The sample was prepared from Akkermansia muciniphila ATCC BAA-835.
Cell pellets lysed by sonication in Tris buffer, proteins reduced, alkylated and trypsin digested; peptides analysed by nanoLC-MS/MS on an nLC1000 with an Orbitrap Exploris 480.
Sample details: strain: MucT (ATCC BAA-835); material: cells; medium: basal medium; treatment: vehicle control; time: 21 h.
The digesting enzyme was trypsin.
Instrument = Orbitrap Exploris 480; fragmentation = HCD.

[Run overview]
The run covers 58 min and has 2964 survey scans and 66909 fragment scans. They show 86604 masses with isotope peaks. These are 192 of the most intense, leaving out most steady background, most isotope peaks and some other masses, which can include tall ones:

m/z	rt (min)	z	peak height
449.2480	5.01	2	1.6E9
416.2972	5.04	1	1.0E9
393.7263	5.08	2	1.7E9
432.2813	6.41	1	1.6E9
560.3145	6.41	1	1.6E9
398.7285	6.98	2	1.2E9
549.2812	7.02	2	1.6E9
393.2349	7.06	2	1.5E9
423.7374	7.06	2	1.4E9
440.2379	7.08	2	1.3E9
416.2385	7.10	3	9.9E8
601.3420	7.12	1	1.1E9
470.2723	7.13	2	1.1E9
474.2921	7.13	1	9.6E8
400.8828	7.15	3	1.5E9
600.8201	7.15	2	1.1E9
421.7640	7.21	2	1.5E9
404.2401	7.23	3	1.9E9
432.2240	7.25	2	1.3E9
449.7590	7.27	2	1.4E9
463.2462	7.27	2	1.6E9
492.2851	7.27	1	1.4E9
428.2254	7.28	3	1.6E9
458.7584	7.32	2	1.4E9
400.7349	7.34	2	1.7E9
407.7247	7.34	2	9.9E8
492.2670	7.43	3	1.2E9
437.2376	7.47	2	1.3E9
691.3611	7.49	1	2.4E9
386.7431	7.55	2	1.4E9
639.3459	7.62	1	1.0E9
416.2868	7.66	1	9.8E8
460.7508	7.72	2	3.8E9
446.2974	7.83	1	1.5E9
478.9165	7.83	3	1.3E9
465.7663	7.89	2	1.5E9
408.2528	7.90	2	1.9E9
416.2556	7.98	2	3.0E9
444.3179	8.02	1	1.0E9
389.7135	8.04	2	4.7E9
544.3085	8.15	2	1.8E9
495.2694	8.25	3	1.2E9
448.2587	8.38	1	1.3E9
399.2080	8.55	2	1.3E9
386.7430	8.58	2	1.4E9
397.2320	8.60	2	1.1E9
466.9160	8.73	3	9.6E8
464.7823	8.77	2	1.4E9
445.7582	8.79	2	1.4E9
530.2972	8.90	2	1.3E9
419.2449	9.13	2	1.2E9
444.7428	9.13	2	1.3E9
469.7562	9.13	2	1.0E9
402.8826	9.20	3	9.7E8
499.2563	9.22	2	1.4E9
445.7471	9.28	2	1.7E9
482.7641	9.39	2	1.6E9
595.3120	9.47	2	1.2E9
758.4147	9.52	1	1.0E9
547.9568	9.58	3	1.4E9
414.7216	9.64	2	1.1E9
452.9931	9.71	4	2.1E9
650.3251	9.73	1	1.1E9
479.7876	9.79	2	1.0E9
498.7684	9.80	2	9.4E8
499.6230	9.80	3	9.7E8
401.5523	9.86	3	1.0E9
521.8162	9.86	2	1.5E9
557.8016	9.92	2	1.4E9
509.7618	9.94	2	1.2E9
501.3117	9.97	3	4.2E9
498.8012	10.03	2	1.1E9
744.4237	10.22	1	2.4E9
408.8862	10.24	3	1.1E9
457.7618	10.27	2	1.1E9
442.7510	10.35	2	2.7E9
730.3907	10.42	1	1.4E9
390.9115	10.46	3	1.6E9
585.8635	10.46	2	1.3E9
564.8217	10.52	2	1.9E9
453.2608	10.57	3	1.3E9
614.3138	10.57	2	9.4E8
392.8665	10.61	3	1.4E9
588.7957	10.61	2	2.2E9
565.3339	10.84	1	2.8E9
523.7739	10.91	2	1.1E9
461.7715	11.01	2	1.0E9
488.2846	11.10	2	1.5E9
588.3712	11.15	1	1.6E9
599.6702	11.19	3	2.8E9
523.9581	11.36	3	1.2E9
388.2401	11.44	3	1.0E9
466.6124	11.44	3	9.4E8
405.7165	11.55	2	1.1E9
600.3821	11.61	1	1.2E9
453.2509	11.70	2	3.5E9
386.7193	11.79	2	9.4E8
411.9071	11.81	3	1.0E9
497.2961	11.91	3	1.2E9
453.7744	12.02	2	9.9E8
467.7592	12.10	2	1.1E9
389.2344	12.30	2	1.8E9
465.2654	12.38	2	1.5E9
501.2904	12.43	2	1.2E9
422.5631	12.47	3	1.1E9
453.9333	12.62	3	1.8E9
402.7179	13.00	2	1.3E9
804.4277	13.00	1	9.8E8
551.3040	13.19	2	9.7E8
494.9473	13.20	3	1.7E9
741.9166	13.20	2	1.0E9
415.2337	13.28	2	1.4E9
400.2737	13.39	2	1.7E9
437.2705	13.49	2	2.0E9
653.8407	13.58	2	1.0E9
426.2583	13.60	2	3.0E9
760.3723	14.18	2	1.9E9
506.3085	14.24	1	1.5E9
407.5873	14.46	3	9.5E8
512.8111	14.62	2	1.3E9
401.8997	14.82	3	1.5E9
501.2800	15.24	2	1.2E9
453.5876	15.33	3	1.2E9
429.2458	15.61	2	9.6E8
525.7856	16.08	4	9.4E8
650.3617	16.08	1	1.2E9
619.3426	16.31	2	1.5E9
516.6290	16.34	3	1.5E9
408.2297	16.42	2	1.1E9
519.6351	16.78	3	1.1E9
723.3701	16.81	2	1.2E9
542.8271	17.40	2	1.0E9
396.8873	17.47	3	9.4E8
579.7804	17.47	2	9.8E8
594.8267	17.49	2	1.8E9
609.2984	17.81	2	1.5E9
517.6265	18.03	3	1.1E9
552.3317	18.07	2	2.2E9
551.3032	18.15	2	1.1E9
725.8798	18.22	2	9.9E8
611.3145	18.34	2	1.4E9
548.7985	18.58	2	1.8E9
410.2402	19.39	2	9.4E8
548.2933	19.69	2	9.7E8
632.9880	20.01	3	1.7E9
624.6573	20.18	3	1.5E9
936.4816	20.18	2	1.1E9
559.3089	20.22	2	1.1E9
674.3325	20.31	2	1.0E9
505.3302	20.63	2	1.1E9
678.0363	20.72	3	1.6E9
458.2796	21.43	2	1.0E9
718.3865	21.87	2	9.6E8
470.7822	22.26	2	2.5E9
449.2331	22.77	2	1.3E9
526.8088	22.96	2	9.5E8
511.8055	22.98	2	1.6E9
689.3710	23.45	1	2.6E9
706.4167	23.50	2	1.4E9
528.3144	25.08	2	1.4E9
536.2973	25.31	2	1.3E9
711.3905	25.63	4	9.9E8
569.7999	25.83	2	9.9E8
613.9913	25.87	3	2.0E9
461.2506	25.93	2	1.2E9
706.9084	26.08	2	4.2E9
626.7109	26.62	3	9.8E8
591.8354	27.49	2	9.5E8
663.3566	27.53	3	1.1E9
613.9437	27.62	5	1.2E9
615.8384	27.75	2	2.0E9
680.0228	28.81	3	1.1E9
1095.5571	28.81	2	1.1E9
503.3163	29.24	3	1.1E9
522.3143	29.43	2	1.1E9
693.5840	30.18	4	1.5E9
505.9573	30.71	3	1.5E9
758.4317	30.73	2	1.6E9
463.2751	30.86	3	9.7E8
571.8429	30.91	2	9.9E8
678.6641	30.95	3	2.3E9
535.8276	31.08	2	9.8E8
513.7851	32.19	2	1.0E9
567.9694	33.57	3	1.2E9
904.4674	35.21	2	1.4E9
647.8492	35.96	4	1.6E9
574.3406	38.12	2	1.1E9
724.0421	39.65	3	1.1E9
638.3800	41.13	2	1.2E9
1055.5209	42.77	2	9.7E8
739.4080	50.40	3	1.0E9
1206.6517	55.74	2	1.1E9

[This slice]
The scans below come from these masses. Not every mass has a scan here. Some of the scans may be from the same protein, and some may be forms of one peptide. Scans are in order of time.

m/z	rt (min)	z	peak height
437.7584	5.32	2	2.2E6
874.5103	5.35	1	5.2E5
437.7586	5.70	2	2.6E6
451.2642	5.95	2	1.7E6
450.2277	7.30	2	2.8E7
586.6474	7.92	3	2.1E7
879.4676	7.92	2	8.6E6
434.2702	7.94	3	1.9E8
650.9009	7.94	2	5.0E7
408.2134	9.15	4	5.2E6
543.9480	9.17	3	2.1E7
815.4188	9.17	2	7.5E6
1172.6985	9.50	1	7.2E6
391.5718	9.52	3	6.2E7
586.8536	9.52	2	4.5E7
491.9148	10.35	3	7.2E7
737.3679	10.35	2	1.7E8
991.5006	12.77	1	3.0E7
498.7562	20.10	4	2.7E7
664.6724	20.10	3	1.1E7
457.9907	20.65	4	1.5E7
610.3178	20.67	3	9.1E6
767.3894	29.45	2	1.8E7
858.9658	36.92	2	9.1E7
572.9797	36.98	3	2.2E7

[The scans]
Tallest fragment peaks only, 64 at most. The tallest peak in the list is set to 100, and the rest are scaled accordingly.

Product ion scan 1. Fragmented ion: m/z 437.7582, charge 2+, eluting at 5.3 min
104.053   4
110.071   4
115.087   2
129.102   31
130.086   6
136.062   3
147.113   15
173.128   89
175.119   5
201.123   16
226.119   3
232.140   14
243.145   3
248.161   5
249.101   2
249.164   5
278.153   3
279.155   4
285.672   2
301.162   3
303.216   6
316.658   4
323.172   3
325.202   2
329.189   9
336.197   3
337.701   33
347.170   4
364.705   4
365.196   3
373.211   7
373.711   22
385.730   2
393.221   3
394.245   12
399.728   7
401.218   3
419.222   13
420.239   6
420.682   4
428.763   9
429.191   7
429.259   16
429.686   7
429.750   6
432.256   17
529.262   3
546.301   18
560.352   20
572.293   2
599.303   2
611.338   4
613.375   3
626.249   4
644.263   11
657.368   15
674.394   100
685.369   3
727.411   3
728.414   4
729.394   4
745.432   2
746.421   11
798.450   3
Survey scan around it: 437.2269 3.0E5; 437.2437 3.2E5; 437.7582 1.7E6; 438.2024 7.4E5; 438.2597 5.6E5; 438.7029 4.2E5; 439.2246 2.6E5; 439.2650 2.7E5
Marked peaks: y1 +K (147.11); y2 +R (303.22); y3 +E (432.26); y4 +K (560.35); y5 +N (674.39); y5^2 (337.70); y6^2 +I (394.25); b2 +SI (201.12); b6^2 (364.71); y1-H2O (129.10); y1-NH3 (130.09); y5-NH3 (657.37); y5-NH3^2 (329.19); y6-NH3^2 (385.73); a2 (173.13); int. NK (243.15)
Peptide: SINKERK
Probability: 95%
From: Carboxyl-terminal protease (Amuc_1631, B2UM07)

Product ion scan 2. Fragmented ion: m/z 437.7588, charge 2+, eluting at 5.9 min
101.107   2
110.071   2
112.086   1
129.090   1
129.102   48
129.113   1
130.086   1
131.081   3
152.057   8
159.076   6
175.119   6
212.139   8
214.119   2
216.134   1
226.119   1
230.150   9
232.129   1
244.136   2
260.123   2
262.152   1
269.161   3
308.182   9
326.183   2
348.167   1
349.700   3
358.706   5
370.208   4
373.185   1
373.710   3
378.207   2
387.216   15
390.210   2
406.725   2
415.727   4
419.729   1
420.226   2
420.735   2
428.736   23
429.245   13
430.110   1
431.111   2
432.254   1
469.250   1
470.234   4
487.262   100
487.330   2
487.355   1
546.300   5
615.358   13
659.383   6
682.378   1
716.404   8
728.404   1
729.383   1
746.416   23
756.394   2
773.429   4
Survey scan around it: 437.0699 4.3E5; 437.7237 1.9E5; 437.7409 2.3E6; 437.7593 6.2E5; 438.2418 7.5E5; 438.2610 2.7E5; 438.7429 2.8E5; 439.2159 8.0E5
Marked peaks: y1 +R (175.12); y3 +KE (432.25); y4 +N (546.30); y5 +I (659.38); y6 +S (746.42); y6^2 (373.71); b2 +KS (216.13); y6-H2O (728.40); y6-NH3 (729.38); a1 (101.11); p-NH3^2 (429.25); Imm-R-NH3 (112.09); Imm-R (129.11)
Peptide: KSINKER
Probability: 90%
From: Carboxyl-terminal protease (Amuc_1631, B2UM07)

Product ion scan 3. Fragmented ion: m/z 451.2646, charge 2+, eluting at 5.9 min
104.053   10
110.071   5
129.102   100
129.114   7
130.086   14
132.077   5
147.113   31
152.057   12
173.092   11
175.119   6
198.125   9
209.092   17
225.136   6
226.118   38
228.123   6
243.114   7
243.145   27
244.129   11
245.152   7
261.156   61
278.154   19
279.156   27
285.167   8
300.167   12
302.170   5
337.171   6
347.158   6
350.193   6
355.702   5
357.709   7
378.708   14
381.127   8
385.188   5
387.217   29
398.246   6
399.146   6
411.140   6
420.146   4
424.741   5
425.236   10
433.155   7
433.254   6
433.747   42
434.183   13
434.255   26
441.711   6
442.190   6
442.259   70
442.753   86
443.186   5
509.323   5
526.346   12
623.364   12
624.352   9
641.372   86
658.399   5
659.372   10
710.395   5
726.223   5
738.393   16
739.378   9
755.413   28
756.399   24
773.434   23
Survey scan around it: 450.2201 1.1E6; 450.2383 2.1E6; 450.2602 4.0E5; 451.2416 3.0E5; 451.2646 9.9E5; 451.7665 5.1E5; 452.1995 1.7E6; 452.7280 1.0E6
Marked peaks: y1 +K (147.11); y2 +N (261.16); b2 +QR (285.17); b4 +IK (526.35); b5 +D (641.37); b6 +N (755.41); y1-H2O (129.10); y1-NH3 (130.09); y2-H2O (243.15); y2-NH3 (244.13); b4-NH3 (509.32); b5-H2O (623.36); b6-NH3 (738.39); p-H2O^2 (442.26); p-NH3^2 (442.75); Imm-R (129.11)
Peptide: QRIKDNK
Probability: 99%
From: Carboxyl-terminal protease (Amuc_1631, B2UM07)

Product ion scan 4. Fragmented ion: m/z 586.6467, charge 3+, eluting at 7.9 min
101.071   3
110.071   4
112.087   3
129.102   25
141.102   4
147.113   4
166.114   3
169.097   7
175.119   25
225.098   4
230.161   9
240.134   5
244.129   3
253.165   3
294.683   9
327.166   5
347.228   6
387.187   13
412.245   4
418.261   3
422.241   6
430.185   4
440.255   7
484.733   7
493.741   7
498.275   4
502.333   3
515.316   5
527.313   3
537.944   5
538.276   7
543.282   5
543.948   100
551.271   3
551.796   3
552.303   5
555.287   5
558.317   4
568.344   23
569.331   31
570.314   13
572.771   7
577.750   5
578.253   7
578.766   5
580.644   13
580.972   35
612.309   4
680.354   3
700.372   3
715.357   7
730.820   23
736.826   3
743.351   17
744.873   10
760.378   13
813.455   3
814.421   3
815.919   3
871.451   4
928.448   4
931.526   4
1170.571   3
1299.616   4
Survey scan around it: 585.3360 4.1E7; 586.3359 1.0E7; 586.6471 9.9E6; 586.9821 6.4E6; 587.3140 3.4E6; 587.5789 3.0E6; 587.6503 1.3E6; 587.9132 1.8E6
Marked peaks: y1 +K (147.11); y3^2 +RR (230.16); y4^2 +E (294.68); y9^2 (551.80); y11^2 +QE (680.35); y12^2 +E (744.87); b8 (928.45); b10 +LE (1170.57); b11 +E (1299.62); y1-H2O (129.10); y5-NH3 (700.37); y6-NH3 (813.46); y9-NH3^2 (543.28); b2-NH3 (253.17); p-H2O^3 (580.64); p-NH3^3 (580.97); Imm-Q (101.07); Imm-R-NH3 (112.09)
Peptide: IREQENSALEERRK
Probability: 99%
From: Carboxyl-terminal protease (Amuc_1631, B2UM07)

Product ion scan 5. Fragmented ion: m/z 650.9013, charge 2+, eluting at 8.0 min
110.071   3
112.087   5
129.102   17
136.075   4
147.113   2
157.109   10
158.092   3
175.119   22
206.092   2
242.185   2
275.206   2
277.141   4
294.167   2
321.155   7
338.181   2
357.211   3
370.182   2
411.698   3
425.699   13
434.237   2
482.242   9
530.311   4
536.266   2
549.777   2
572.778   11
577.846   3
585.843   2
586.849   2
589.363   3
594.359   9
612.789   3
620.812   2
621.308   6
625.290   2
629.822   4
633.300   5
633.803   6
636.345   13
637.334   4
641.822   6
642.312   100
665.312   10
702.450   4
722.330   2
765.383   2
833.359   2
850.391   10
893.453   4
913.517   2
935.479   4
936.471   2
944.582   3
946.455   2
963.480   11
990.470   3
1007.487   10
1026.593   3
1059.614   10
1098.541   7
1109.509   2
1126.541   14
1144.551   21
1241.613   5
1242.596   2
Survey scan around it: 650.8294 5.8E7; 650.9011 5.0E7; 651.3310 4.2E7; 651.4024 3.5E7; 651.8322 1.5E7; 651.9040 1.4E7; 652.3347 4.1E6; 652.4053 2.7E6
Marked peaks: y1 +K (147.11); y2 +K (275.21); y5 +SLN (589.36); y6 +L (702.45); y8 +NK (944.58); y9 +D (1059.61); y9^2 (530.31); y10^2 +K (594.36); b2 +IK (242.19); b3 +D (357.21); b9 (1026.59); b10^2 +K (577.85); y1-H2O (129.10); y10-NH3^2 (585.84)
Peptide: IKDNKLSLNKK
Probability: 90%
From: Carboxyl-terminal protease (Amuc_1631, B2UM07)

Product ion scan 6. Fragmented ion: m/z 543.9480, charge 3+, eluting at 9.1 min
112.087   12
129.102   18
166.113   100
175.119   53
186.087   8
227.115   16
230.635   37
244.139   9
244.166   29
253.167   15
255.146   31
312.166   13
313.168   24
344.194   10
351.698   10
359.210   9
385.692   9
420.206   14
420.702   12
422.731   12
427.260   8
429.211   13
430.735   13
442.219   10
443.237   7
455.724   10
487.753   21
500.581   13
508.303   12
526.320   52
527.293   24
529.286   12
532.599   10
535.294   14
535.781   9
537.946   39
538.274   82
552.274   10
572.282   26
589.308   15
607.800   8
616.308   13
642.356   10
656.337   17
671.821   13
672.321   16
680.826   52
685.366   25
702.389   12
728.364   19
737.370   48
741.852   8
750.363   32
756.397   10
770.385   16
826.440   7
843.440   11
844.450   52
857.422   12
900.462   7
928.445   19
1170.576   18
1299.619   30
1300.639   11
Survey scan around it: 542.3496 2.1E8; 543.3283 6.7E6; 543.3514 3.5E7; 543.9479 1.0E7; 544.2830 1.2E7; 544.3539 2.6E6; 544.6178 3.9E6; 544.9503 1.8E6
Against scan 4, this peptide measures about 128.10 Da lighter. Shared peaks include scan 4's b8, b10 and b11. Shifted by that mass, divided by the ion's charge: scan 4's y3^2 to 166.11 (y2^2 here), y4^2 to 230.64 (y3^2 here), y9^2 to 487.75 (y8^2 here), y11^2 to 616.31 (y10^2 here), y12^2 to 680.83 (y11^2 here).
Marked peaks: y1 +R (175.12); y2^2 +R (166.11); y3^2 +E (230.64); y4 +E (589.31); y5 +L (702.39); y5^2 (351.70); y7^2 +SA (430.74); y8^2 +N (487.75); y9^2 +E (552.27); y10^2 +Q (616.31); y11^2 +E (680.83); b4 (527.29); b5 +E (656.34); b6 +N (770.39); b6^2 (385.69); b7 +S (857.42); b7^2 (429.21); b8 +A (928.45); b10 +LE (1170.58); b11 +E (1299.62); b12^2 +R (728.36); y3-NH3 (443.24); y4-NH3 (572.28); y5-NH3 (685.37); y6-NH3 (756.40); y7-NH3 (843.44); y10-NH3^2 (607.80); y11-H2O^2 (671.82); y11-NH3^2 (672.32); y12-NH3^2 (750.36); b2-NH3 (253.17); b4-H2O^2 (255.15); b7-H2O^2 (420.21); b7-NH3^2 (420.70); b8-H2O^2 (455.72); p-H2O^3 (537.95); p-NH3^3 (538.27); Imm-R-NH3 (112.09)
Peptide: IREQENSALEERR
Probability: 99%
From: Carboxyl-terminal protease (Amuc_1631, B2UM07)

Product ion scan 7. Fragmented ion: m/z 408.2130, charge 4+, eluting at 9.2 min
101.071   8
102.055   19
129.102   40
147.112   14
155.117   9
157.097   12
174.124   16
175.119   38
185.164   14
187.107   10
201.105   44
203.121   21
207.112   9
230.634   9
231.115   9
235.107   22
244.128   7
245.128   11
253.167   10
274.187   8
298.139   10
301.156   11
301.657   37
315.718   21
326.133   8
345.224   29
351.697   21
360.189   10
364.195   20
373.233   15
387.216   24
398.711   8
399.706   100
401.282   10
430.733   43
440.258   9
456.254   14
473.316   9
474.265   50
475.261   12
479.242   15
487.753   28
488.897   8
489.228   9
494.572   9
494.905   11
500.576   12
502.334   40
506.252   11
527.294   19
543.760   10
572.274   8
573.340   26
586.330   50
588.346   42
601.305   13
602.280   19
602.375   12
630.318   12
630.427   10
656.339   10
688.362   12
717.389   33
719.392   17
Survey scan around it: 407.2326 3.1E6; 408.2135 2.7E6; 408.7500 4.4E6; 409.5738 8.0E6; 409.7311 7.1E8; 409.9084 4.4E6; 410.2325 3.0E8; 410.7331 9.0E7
The same neutral mass as scan 6, in a different charge state and at about the same time. Recurring here: scan 6's b4, b5, y1, y3^2, y5^2, y7^2 and y8^2.
Marked peaks: y1 +R (175.12); y3^2 +ER (230.63); y5^2 +LE (351.70); y6^2 +A (387.22); y7^2 +S (430.73); y8^2 +N (487.75); y12^3 (506.25); b4 (527.29); b5 +E (656.34); y4-NH3 (572.27); y8-NH3^2 (479.24); y9-NH3^2 (543.76); b2-NH3 (253.17); Imm-Q (101.07); Imm-E (102.06)
Peptide: IREQENSALEERR
Probability: 99%
From: Carboxyl-terminal protease (Amuc_1631, B2UM07)

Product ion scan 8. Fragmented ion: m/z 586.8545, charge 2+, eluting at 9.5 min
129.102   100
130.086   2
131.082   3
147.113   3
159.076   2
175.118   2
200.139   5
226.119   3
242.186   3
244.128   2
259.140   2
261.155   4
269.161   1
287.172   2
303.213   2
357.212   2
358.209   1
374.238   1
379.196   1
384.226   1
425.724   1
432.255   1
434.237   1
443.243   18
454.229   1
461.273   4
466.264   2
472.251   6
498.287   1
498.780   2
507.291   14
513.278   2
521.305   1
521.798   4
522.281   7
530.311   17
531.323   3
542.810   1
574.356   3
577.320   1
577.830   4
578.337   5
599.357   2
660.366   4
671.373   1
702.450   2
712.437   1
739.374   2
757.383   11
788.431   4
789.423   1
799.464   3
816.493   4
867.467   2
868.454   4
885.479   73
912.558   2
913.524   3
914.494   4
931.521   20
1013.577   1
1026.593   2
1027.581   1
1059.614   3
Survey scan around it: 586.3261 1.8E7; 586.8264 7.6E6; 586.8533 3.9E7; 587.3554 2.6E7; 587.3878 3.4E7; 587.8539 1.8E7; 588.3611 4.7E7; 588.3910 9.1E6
Against scan 5, this peptide measures about 128.09 Da lighter. Recurring here: scan 5's b2, b3, b9 and y1. Shifted by that mass, divided by the ion's charge: that scan's y5 to 461.27 (y4 here), y6 to 574.36 (y5 here), y8 to 816.49 (y7 here), y9 to 931.52 (y8 here), y9^2 to 466.26 (y8^2 here).
Marked peaks: y1 +K (147.11); y2 +N (261.16); y3 +L (374.24); y4 +S (461.27); y5 +L (574.36); y6 +K (702.45); y7 +N (816.49); y8 +D (931.52); y8^2 (466.26); y9 +K (1059.61); y9^2 (530.31); b2 +IK (242.19); b3 +D (357.21); b5 +NK (599.36); b6 +L (712.44); b7 +S (799.46); b8 +L (912.56); b9 +N (1026.59); y1-H2O (129.10); y1-NH3 (130.09); y2-NH3 (244.13); y8-NH3 (914.49); y9-H2O^2 (521.31); y9-NH3^2 (521.80); b4-NH3 (454.23); p-NH3^2 (578.34)
Peptide: IKDNKLSLNK
Probability: 99%
From: Carboxyl-terminal protease (Amuc_1631, B2UM07)

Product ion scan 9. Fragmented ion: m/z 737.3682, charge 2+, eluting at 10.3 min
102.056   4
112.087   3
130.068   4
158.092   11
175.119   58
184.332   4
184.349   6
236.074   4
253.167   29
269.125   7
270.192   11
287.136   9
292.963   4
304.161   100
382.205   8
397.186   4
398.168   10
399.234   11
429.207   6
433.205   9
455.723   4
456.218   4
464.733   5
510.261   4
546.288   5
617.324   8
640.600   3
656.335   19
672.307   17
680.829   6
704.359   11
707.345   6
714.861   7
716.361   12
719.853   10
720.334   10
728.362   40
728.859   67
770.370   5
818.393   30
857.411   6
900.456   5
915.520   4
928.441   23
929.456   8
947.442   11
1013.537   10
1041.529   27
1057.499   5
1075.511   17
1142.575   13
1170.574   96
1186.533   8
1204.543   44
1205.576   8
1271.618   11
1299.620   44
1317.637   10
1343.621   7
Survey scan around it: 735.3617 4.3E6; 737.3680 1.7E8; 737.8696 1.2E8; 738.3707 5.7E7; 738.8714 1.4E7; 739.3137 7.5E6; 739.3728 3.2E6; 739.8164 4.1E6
Compared with scan 6, this peptide measures about 156.10 Da lighter. The peaks in common include that scan's b5, b6, b7, b7^2, b8, b10, b11 and y1. Shifted by that mass: scan 6's y4 to 433.21 (y3 here), y5 to 546.29 (y4 here).
Marked peaks: y1 +R (175.12); y2 +E (304.16); y3 +E (433.21); y4 +L (546.29); y5 +A (617.32); y6 +S (704.36); y7 +N (818.39); y8 +E (947.44); y9 +Q (1075.51); y10 +E (1204.54); y11^2 +R (680.83); b2 +IR (270.19); b3 +E (399.23); b5 +QE (656.34); b6 +N (770.37); b7 +S (857.41); b7^2 (429.21); b8 +A (928.44); b8^2 (464.73); b9 +L (1041.53); b10 +E (1170.57); b11 +E (1299.62); y1-NH3 (158.09); y2-NH3 (287.14); y9-H2O (1057.50); y10-H2O (1186.53); y11-NH3 (1343.62); y11-NH3^2 (672.31); b2-NH3 (253.17); b3-NH3 (382.21); b4-NH3 (510.26); b8-H2O^2 (455.72); b8-NH3^2 (456.22); a8 (900.46); a9 (1013.54); a10 (1142.58); a11 (1271.62); p-H2O^2 (728.36); p-NH3^2 (728.86); Imm-E (102.06); Imm-R-NH3 (112.09)
Peptide: IREQENSALEER
Probability: 99%
From: Carboxyl-terminal protease (Amuc_1631, B2UM07)

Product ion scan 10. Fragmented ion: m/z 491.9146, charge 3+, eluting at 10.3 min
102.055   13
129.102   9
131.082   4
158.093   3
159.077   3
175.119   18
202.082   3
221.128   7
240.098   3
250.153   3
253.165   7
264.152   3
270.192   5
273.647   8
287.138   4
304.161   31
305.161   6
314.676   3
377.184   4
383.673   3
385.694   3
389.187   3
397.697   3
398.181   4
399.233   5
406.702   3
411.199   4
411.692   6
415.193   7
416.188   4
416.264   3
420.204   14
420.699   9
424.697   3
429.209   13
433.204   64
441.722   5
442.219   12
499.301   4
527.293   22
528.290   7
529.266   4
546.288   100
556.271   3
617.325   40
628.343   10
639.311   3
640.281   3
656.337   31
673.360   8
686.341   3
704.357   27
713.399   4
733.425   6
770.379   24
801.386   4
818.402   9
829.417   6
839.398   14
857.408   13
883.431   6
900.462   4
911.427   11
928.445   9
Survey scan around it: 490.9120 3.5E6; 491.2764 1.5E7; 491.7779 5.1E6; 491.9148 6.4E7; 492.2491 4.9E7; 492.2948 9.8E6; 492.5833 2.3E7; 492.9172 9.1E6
The same neutral mass as scan 9, at another charge and at about the same time. Shared peaks include that scan's b8, y1, y2, y3, y4, y5, y6 and y7.
Marked peaks: y1 +R (175.12); y2 +E (304.16); y3 +E (433.20); y4 +L (546.29); y4^2 (273.65); y5 +A (617.33); y6 +S (704.36); y7 +N (818.40); b2 +IR (270.19); b3 +E (399.23); b4 +Q (527.29); b4^2 (264.15); b5 +E (656.34); b6 +N (770.38); b6^2 (385.69); b7 +S (857.41); b7^2 (429.21); b8 +A (928.45); y1-NH3 (158.09); y2-NH3 (287.14); y3-H2O (415.19); y4-NH3 (529.27); y6-H2O (686.34); b2-NH3 (253.17); b5-NH3 (639.31); b6-NH3^2 (377.18); b7-H2O (839.40); b7-H2O^2 (420.20); b7-NH3^2 (420.70); b8-NH3 (911.43); a4 (499.30); a5 (628.34); a7 (829.42); int. SA-CO (131.08); int. SA (159.08); int. NS (202.08); Imm-E (102.06)
Peptide: IREQENSALEER
Probability: 99%
From: Carboxyl-terminal protease (Amuc_1631, B2UM07)

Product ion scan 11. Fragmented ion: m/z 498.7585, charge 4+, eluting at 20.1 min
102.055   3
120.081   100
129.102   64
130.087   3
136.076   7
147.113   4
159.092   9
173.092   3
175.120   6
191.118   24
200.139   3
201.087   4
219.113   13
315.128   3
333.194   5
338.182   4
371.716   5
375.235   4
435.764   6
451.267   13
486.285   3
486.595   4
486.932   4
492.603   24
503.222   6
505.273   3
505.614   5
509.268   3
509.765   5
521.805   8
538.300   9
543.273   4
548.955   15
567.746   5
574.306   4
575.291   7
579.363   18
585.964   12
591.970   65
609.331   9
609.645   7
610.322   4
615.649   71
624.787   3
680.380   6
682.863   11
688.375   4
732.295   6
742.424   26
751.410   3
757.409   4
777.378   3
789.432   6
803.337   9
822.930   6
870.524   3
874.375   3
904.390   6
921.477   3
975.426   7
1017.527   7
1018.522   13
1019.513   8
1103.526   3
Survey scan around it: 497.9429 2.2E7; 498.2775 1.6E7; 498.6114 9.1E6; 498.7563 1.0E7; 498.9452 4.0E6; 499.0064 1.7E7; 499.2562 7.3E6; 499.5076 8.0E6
Marked peaks: y1 +R (175.12); y2 +Y (338.18); y3 +I (451.27); y4 +K (579.36); y5 +Y (742.42); y5^2 (371.72); y6 +K (870.52); y6^2 (435.76); y7^2 +T (486.29); y8^2 +A (521.81); y12^2 (757.41); y12^3 (505.27); y13^2 +M (822.93); y13^3 (548.96); y14^3 +E (591.97); y15^3 +A (615.65); b2 +FA (219.11); a2 (191.12); int. AT (173.09); int. AE (201.09); Imm-E (102.06); Imm-F (120.08); Imm-Y (136.08)
Peptide: FAEMAREDATKYKIYR
Probability: 99%
From: Carboxyl-terminal protease (Amuc_1631, B2UM07)

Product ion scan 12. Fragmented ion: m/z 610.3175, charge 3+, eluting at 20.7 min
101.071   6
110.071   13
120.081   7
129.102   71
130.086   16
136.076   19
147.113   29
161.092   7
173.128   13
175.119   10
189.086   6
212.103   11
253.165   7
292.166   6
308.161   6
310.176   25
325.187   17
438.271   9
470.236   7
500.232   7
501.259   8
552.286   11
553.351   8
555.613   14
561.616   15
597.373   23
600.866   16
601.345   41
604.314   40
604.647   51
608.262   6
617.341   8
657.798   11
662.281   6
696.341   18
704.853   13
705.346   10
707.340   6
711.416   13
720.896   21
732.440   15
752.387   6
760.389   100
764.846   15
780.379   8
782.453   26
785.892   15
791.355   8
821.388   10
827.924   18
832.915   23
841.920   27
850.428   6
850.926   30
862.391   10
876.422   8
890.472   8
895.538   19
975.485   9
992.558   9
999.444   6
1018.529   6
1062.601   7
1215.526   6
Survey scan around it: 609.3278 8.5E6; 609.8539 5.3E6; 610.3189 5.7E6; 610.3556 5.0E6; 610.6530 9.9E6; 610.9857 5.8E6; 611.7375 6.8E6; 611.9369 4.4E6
Marked peaks: y1 +K (147.11); y2 +Y (310.18); y3 +K (438.27); y13^2 (780.38); b5 (617.34); b12^2 (696.34); b13^2 +K (760.39); b14^2 +Y (841.92); y1-H2O (129.10); y1-NH3 (130.09); y2-H2O (292.17); b2-NH3 (253.17); b14-H2O^2 (832.92); p-H2O^3 (604.31); p-NH3^3 (604.65); Imm-F (120.08); Imm-Y (136.08)
Peptide: IRFAEMAREDATKYK
Probability: 90%
From: Carboxyl-terminal protease (Amuc_1631, B2UM07)

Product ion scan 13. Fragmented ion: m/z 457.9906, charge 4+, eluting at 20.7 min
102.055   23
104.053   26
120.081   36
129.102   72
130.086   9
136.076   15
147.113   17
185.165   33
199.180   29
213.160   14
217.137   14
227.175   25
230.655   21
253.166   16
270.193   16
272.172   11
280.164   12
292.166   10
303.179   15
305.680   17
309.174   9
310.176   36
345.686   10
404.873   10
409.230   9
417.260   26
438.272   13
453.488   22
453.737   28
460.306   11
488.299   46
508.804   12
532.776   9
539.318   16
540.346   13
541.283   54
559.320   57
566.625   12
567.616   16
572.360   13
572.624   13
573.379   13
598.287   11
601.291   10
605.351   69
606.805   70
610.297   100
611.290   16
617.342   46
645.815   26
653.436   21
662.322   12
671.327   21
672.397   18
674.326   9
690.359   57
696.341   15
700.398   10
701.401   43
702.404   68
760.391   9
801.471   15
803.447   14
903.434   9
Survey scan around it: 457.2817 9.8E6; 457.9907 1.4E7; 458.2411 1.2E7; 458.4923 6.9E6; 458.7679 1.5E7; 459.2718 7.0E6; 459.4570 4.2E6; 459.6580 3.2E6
The same neutral mass as scan 12, at another charge and at about the same time. Recurring here: that scan's b5, b12^2, b13^2, y1, y2 and y3.
Marked peaks: y1 +K (147.11); y2 +Y (310.18); y3 +K (438.27); y4 +T (539.32); y5^2 +A (305.68); y9^2 (541.28); y10^2 +M (606.81); y10^3 (404.87); y11^2 +E (671.33); y14^3 +RFA (572.62); b2 +IR (270.19); b3 +F (417.26); b4 +A (488.30); b5 +E (617.34); b5^2 (309.17); b10^2 (610.30); b11^2 +A (645.82); b12^2 +T (696.34); b13^2 +K (760.39); y1-H2O (129.10); y1-NH3 (130.09); y2-H2O (292.17); y9-NH3^2 (532.78); y10-NH3^2 (598.29); y11-H2O^2 (662.32); b2-NH3 (253.17); b10-H2O^2 (601.29); a4 (460.31); p-H2O^4 (453.49); p-NH3^4 (453.74); Imm-E (102.06); Imm-M (104.05); Imm-F (120.08); Imm-Y (136.08)
Peptide: IRFAEMAREDATKYK
Probability: 99%
From: Carboxyl-terminal protease (Amuc_1631, B2UM07)
Apparently also in the isolation window: VAKLQILPVHPR/3 at m/z 457.63, with y2 (272.17); y3 (409.23); b5 (540.35); y5 (605.35); b6 (653.44)

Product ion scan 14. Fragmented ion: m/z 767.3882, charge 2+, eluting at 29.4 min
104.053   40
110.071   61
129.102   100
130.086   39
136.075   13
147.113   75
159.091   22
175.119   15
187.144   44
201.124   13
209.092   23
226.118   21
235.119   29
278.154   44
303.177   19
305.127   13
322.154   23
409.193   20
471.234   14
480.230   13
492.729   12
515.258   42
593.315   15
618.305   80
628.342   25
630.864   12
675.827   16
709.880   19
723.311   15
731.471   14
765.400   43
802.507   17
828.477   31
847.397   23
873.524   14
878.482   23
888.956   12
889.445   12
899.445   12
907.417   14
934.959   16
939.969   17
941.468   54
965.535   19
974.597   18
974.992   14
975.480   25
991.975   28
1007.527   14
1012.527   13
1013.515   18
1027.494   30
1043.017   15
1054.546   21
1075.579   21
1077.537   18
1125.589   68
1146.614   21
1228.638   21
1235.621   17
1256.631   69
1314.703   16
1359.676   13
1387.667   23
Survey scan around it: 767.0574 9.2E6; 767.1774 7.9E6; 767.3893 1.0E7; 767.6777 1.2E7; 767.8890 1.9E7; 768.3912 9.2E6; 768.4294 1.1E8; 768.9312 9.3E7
Marked peaks: y1 +K (147.11); y2 +M (278.15); y3 +M (409.19); y4 +A (480.23); y5 +I (593.32); y12^2 (709.88); b8 (941.47); b8^2 (471.23); b9 +I (1054.55); b10 +A (1125.59); b11 +M (1256.63); b12 +M (1387.67); y1-H2O (129.10); y1-NH3 (130.09); y8-H2O (975.48); a2 (201.12); a11 (1228.64); a12 (1359.68); Imm-M (104.05)
Peptide: DLQIAREDIAMMK
Probability: 90%
From: Carboxyl-terminal protease (Amuc_1631, B2UM07)
Apparently also in the isolation window: IADPMELHLPDAGR/2 at m/z 767.89, with y1 (175.12); y3 (303.18); y5 (515.26); y6 (628.34); y7 (765.40); y8 (878.48); y9 (1007.53); y11 (1235.62)

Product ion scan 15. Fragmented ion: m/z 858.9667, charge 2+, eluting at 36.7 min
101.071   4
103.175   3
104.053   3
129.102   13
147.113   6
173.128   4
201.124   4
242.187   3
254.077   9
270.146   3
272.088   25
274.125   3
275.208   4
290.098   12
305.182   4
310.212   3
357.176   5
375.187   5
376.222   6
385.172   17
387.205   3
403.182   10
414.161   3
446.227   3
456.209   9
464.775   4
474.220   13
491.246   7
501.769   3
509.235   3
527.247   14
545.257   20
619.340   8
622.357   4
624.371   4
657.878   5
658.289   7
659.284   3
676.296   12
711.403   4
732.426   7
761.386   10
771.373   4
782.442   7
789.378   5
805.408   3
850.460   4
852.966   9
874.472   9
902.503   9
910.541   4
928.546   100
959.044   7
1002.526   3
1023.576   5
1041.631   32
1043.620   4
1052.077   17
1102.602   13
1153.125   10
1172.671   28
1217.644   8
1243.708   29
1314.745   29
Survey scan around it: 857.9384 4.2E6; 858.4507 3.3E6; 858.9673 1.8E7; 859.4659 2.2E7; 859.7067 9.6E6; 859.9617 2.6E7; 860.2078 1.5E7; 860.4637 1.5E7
Marked peaks: y1 +K (147.11); y3 +SA (305.18); y4 +A (376.22); y5 +D (491.25); y6 +K (619.34); y7 +L (732.43); y9 +PV (928.55); y9^2 (464.78); y10 +L (1041.63); y11 +M (1172.67); y12 +A (1243.71); y12^2 (622.36); y13 +A (1314.75); y13^2 (657.88); b3 +DSS (290.10); b4 +I (403.18); b5 +A (474.22); b6 +A (545.26); b7 +M (676.30); b8 +L (789.38); y1-H2O (129.10); y2-NH3 (201.12); y9-H2O (910.54); b3-H2O (272.09); b4-H2O (385.17); b5-H2O (456.21); b6-H2O (527.25); b7-H2O (658.29); b8-H2O (771.37); a4 (375.19); a5 (446.23); a8 (761.39); int. LK (242.19); int. LPV (310.21); int. IAAM (387.21); int. PVLKDA (624.37); Imm-M (104.05)
Peptide: DSSIAAMLPVLKDASAK
Probability: 99%
From: Carboxyl-terminal protease (Amuc_1631, B2UM07)

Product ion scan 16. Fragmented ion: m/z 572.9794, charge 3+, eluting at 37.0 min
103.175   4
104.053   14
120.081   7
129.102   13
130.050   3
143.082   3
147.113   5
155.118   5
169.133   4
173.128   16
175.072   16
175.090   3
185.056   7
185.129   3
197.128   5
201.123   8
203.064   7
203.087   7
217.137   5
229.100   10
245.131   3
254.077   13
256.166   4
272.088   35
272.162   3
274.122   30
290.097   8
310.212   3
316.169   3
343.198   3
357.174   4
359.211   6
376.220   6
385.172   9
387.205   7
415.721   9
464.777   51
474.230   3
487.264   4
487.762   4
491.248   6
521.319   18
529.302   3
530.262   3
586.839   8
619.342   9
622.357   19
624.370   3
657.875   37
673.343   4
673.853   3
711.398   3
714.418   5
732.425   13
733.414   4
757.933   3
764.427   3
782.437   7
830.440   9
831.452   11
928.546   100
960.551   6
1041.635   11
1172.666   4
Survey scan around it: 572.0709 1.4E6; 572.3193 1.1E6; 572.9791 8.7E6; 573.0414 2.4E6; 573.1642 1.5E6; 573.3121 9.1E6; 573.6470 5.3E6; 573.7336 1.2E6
Same neutral mass as scan 15, in a different charge state and at about the same time. Shared peaks include that scan's y6, y7, y9, y9^2, y10, y11, y12^2 and y13^2.
Marked peaks: y1 +K (147.11); y4 +ASA (376.22); y5 +D (491.25); y6 +K (619.34); y7 +L (732.43); y9 +PV (928.55); y9^2 (464.78); y10 +L (1041.64); y10^2 (521.32); y11 +M (1172.67); y11^2 (586.84); y12^2 +A (622.36); y13^2 +A (657.88); y14^2 +I (714.42); y15^2 +S (757.93); b2 +DS (203.06); b3 +S (290.10); y1-H2O (129.10); y2-NH3 (201.12); b2-H2O (185.06); b3-H2O (272.09); b4-H2O (385.17); a2 (175.07); int. AA (143.08); int. PV-CO (169.13); int. AM-CO (175.09); int. IA (185.13); int. PV (197.13); int. AM (203.09); int. ML-CO (217.14); int. ML (245.13); int. IAA (256.17); int. SIA (272.16); int. AAM (274.12); int. LPV (310.21); int. AML (316.17); int. SIAA (343.20); int. IAAM (387.21); int. PVLKDA (624.37); Imm-M (104.05)
Peptide: DSSIAAMLPVLKDASAK
Probability: 99%
From: Carboxyl-terminal protease (Amuc_1631, B2UM07)

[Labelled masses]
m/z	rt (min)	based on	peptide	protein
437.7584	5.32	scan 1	SINKERK	Carboxyl-terminal protease (B2UM07)
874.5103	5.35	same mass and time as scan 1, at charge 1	SINKERK	Carboxyl-terminal protease (B2UM07)
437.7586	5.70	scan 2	KSINKER	Carboxyl-terminal protease (B2UM07)
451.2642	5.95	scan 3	QRIKDNK	Carboxyl-terminal protease (B2UM07)
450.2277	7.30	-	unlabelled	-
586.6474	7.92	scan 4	IREQENSALEERRK	Carboxyl-terminal protease (B2UM07)
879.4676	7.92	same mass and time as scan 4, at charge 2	IREQENSALEERRK	Carboxyl-terminal protease (B2UM07)
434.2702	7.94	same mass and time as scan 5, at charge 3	IKDNKLSLNKK	Carboxyl-terminal protease (B2UM07)
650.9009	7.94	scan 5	IKDNKLSLNKK	Carboxyl-terminal protease (B2UM07)
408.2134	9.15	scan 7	IREQENSALEERR	Carboxyl-terminal protease (B2UM07)
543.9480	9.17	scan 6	IREQENSALEERR	Carboxyl-terminal protease (B2UM07)
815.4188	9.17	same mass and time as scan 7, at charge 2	IREQENSALEERR	Carboxyl-terminal protease (B2UM07)
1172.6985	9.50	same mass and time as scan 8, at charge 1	IKDNKLSLNK	Carboxyl-terminal protease (B2UM07)
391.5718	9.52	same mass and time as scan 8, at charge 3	IKDNKLSLNK	Carboxyl-terminal protease (B2UM07)
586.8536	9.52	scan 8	IKDNKLSLNK	Carboxyl-terminal protease (B2UM07)
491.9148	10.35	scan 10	IREQENSALEER	Carboxyl-terminal protease (B2UM07)
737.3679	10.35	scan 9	IREQENSALEER	Carboxyl-terminal protease (B2UM07)
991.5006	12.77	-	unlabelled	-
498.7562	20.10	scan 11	FAEMAREDATKYKIYR	Carboxyl-terminal protease (B2UM07)
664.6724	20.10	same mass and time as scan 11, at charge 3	FAEMAREDATKYKIYR	Carboxyl-terminal protease (B2UM07)
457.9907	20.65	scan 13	IRFAEMAREDATKYK	Carboxyl-terminal protease (B2UM07)
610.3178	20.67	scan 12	IRFAEMAREDATKYK	Carboxyl-terminal protease (B2UM07)
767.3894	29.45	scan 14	DLQIAREDIAMMK	Carboxyl-terminal protease (B2UM07)
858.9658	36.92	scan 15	DSSIAAMLPVLKDASAK	Carboxyl-terminal protease (B2UM07)
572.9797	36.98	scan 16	DSSIAAMLPVLKDASAK	Carboxyl-terminal protease (B2UM07)

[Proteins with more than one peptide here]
- Scans 1, 2, 3, 4, 5, 6, 7, 8, 9, 10, 11, 12, 13, 14, 15 and 16: 12 peptides of Carboxyl-terminal protease (Amuc_1631, B2UM07). These scans cover residues 595-611 and 618-682 of its 748 residues.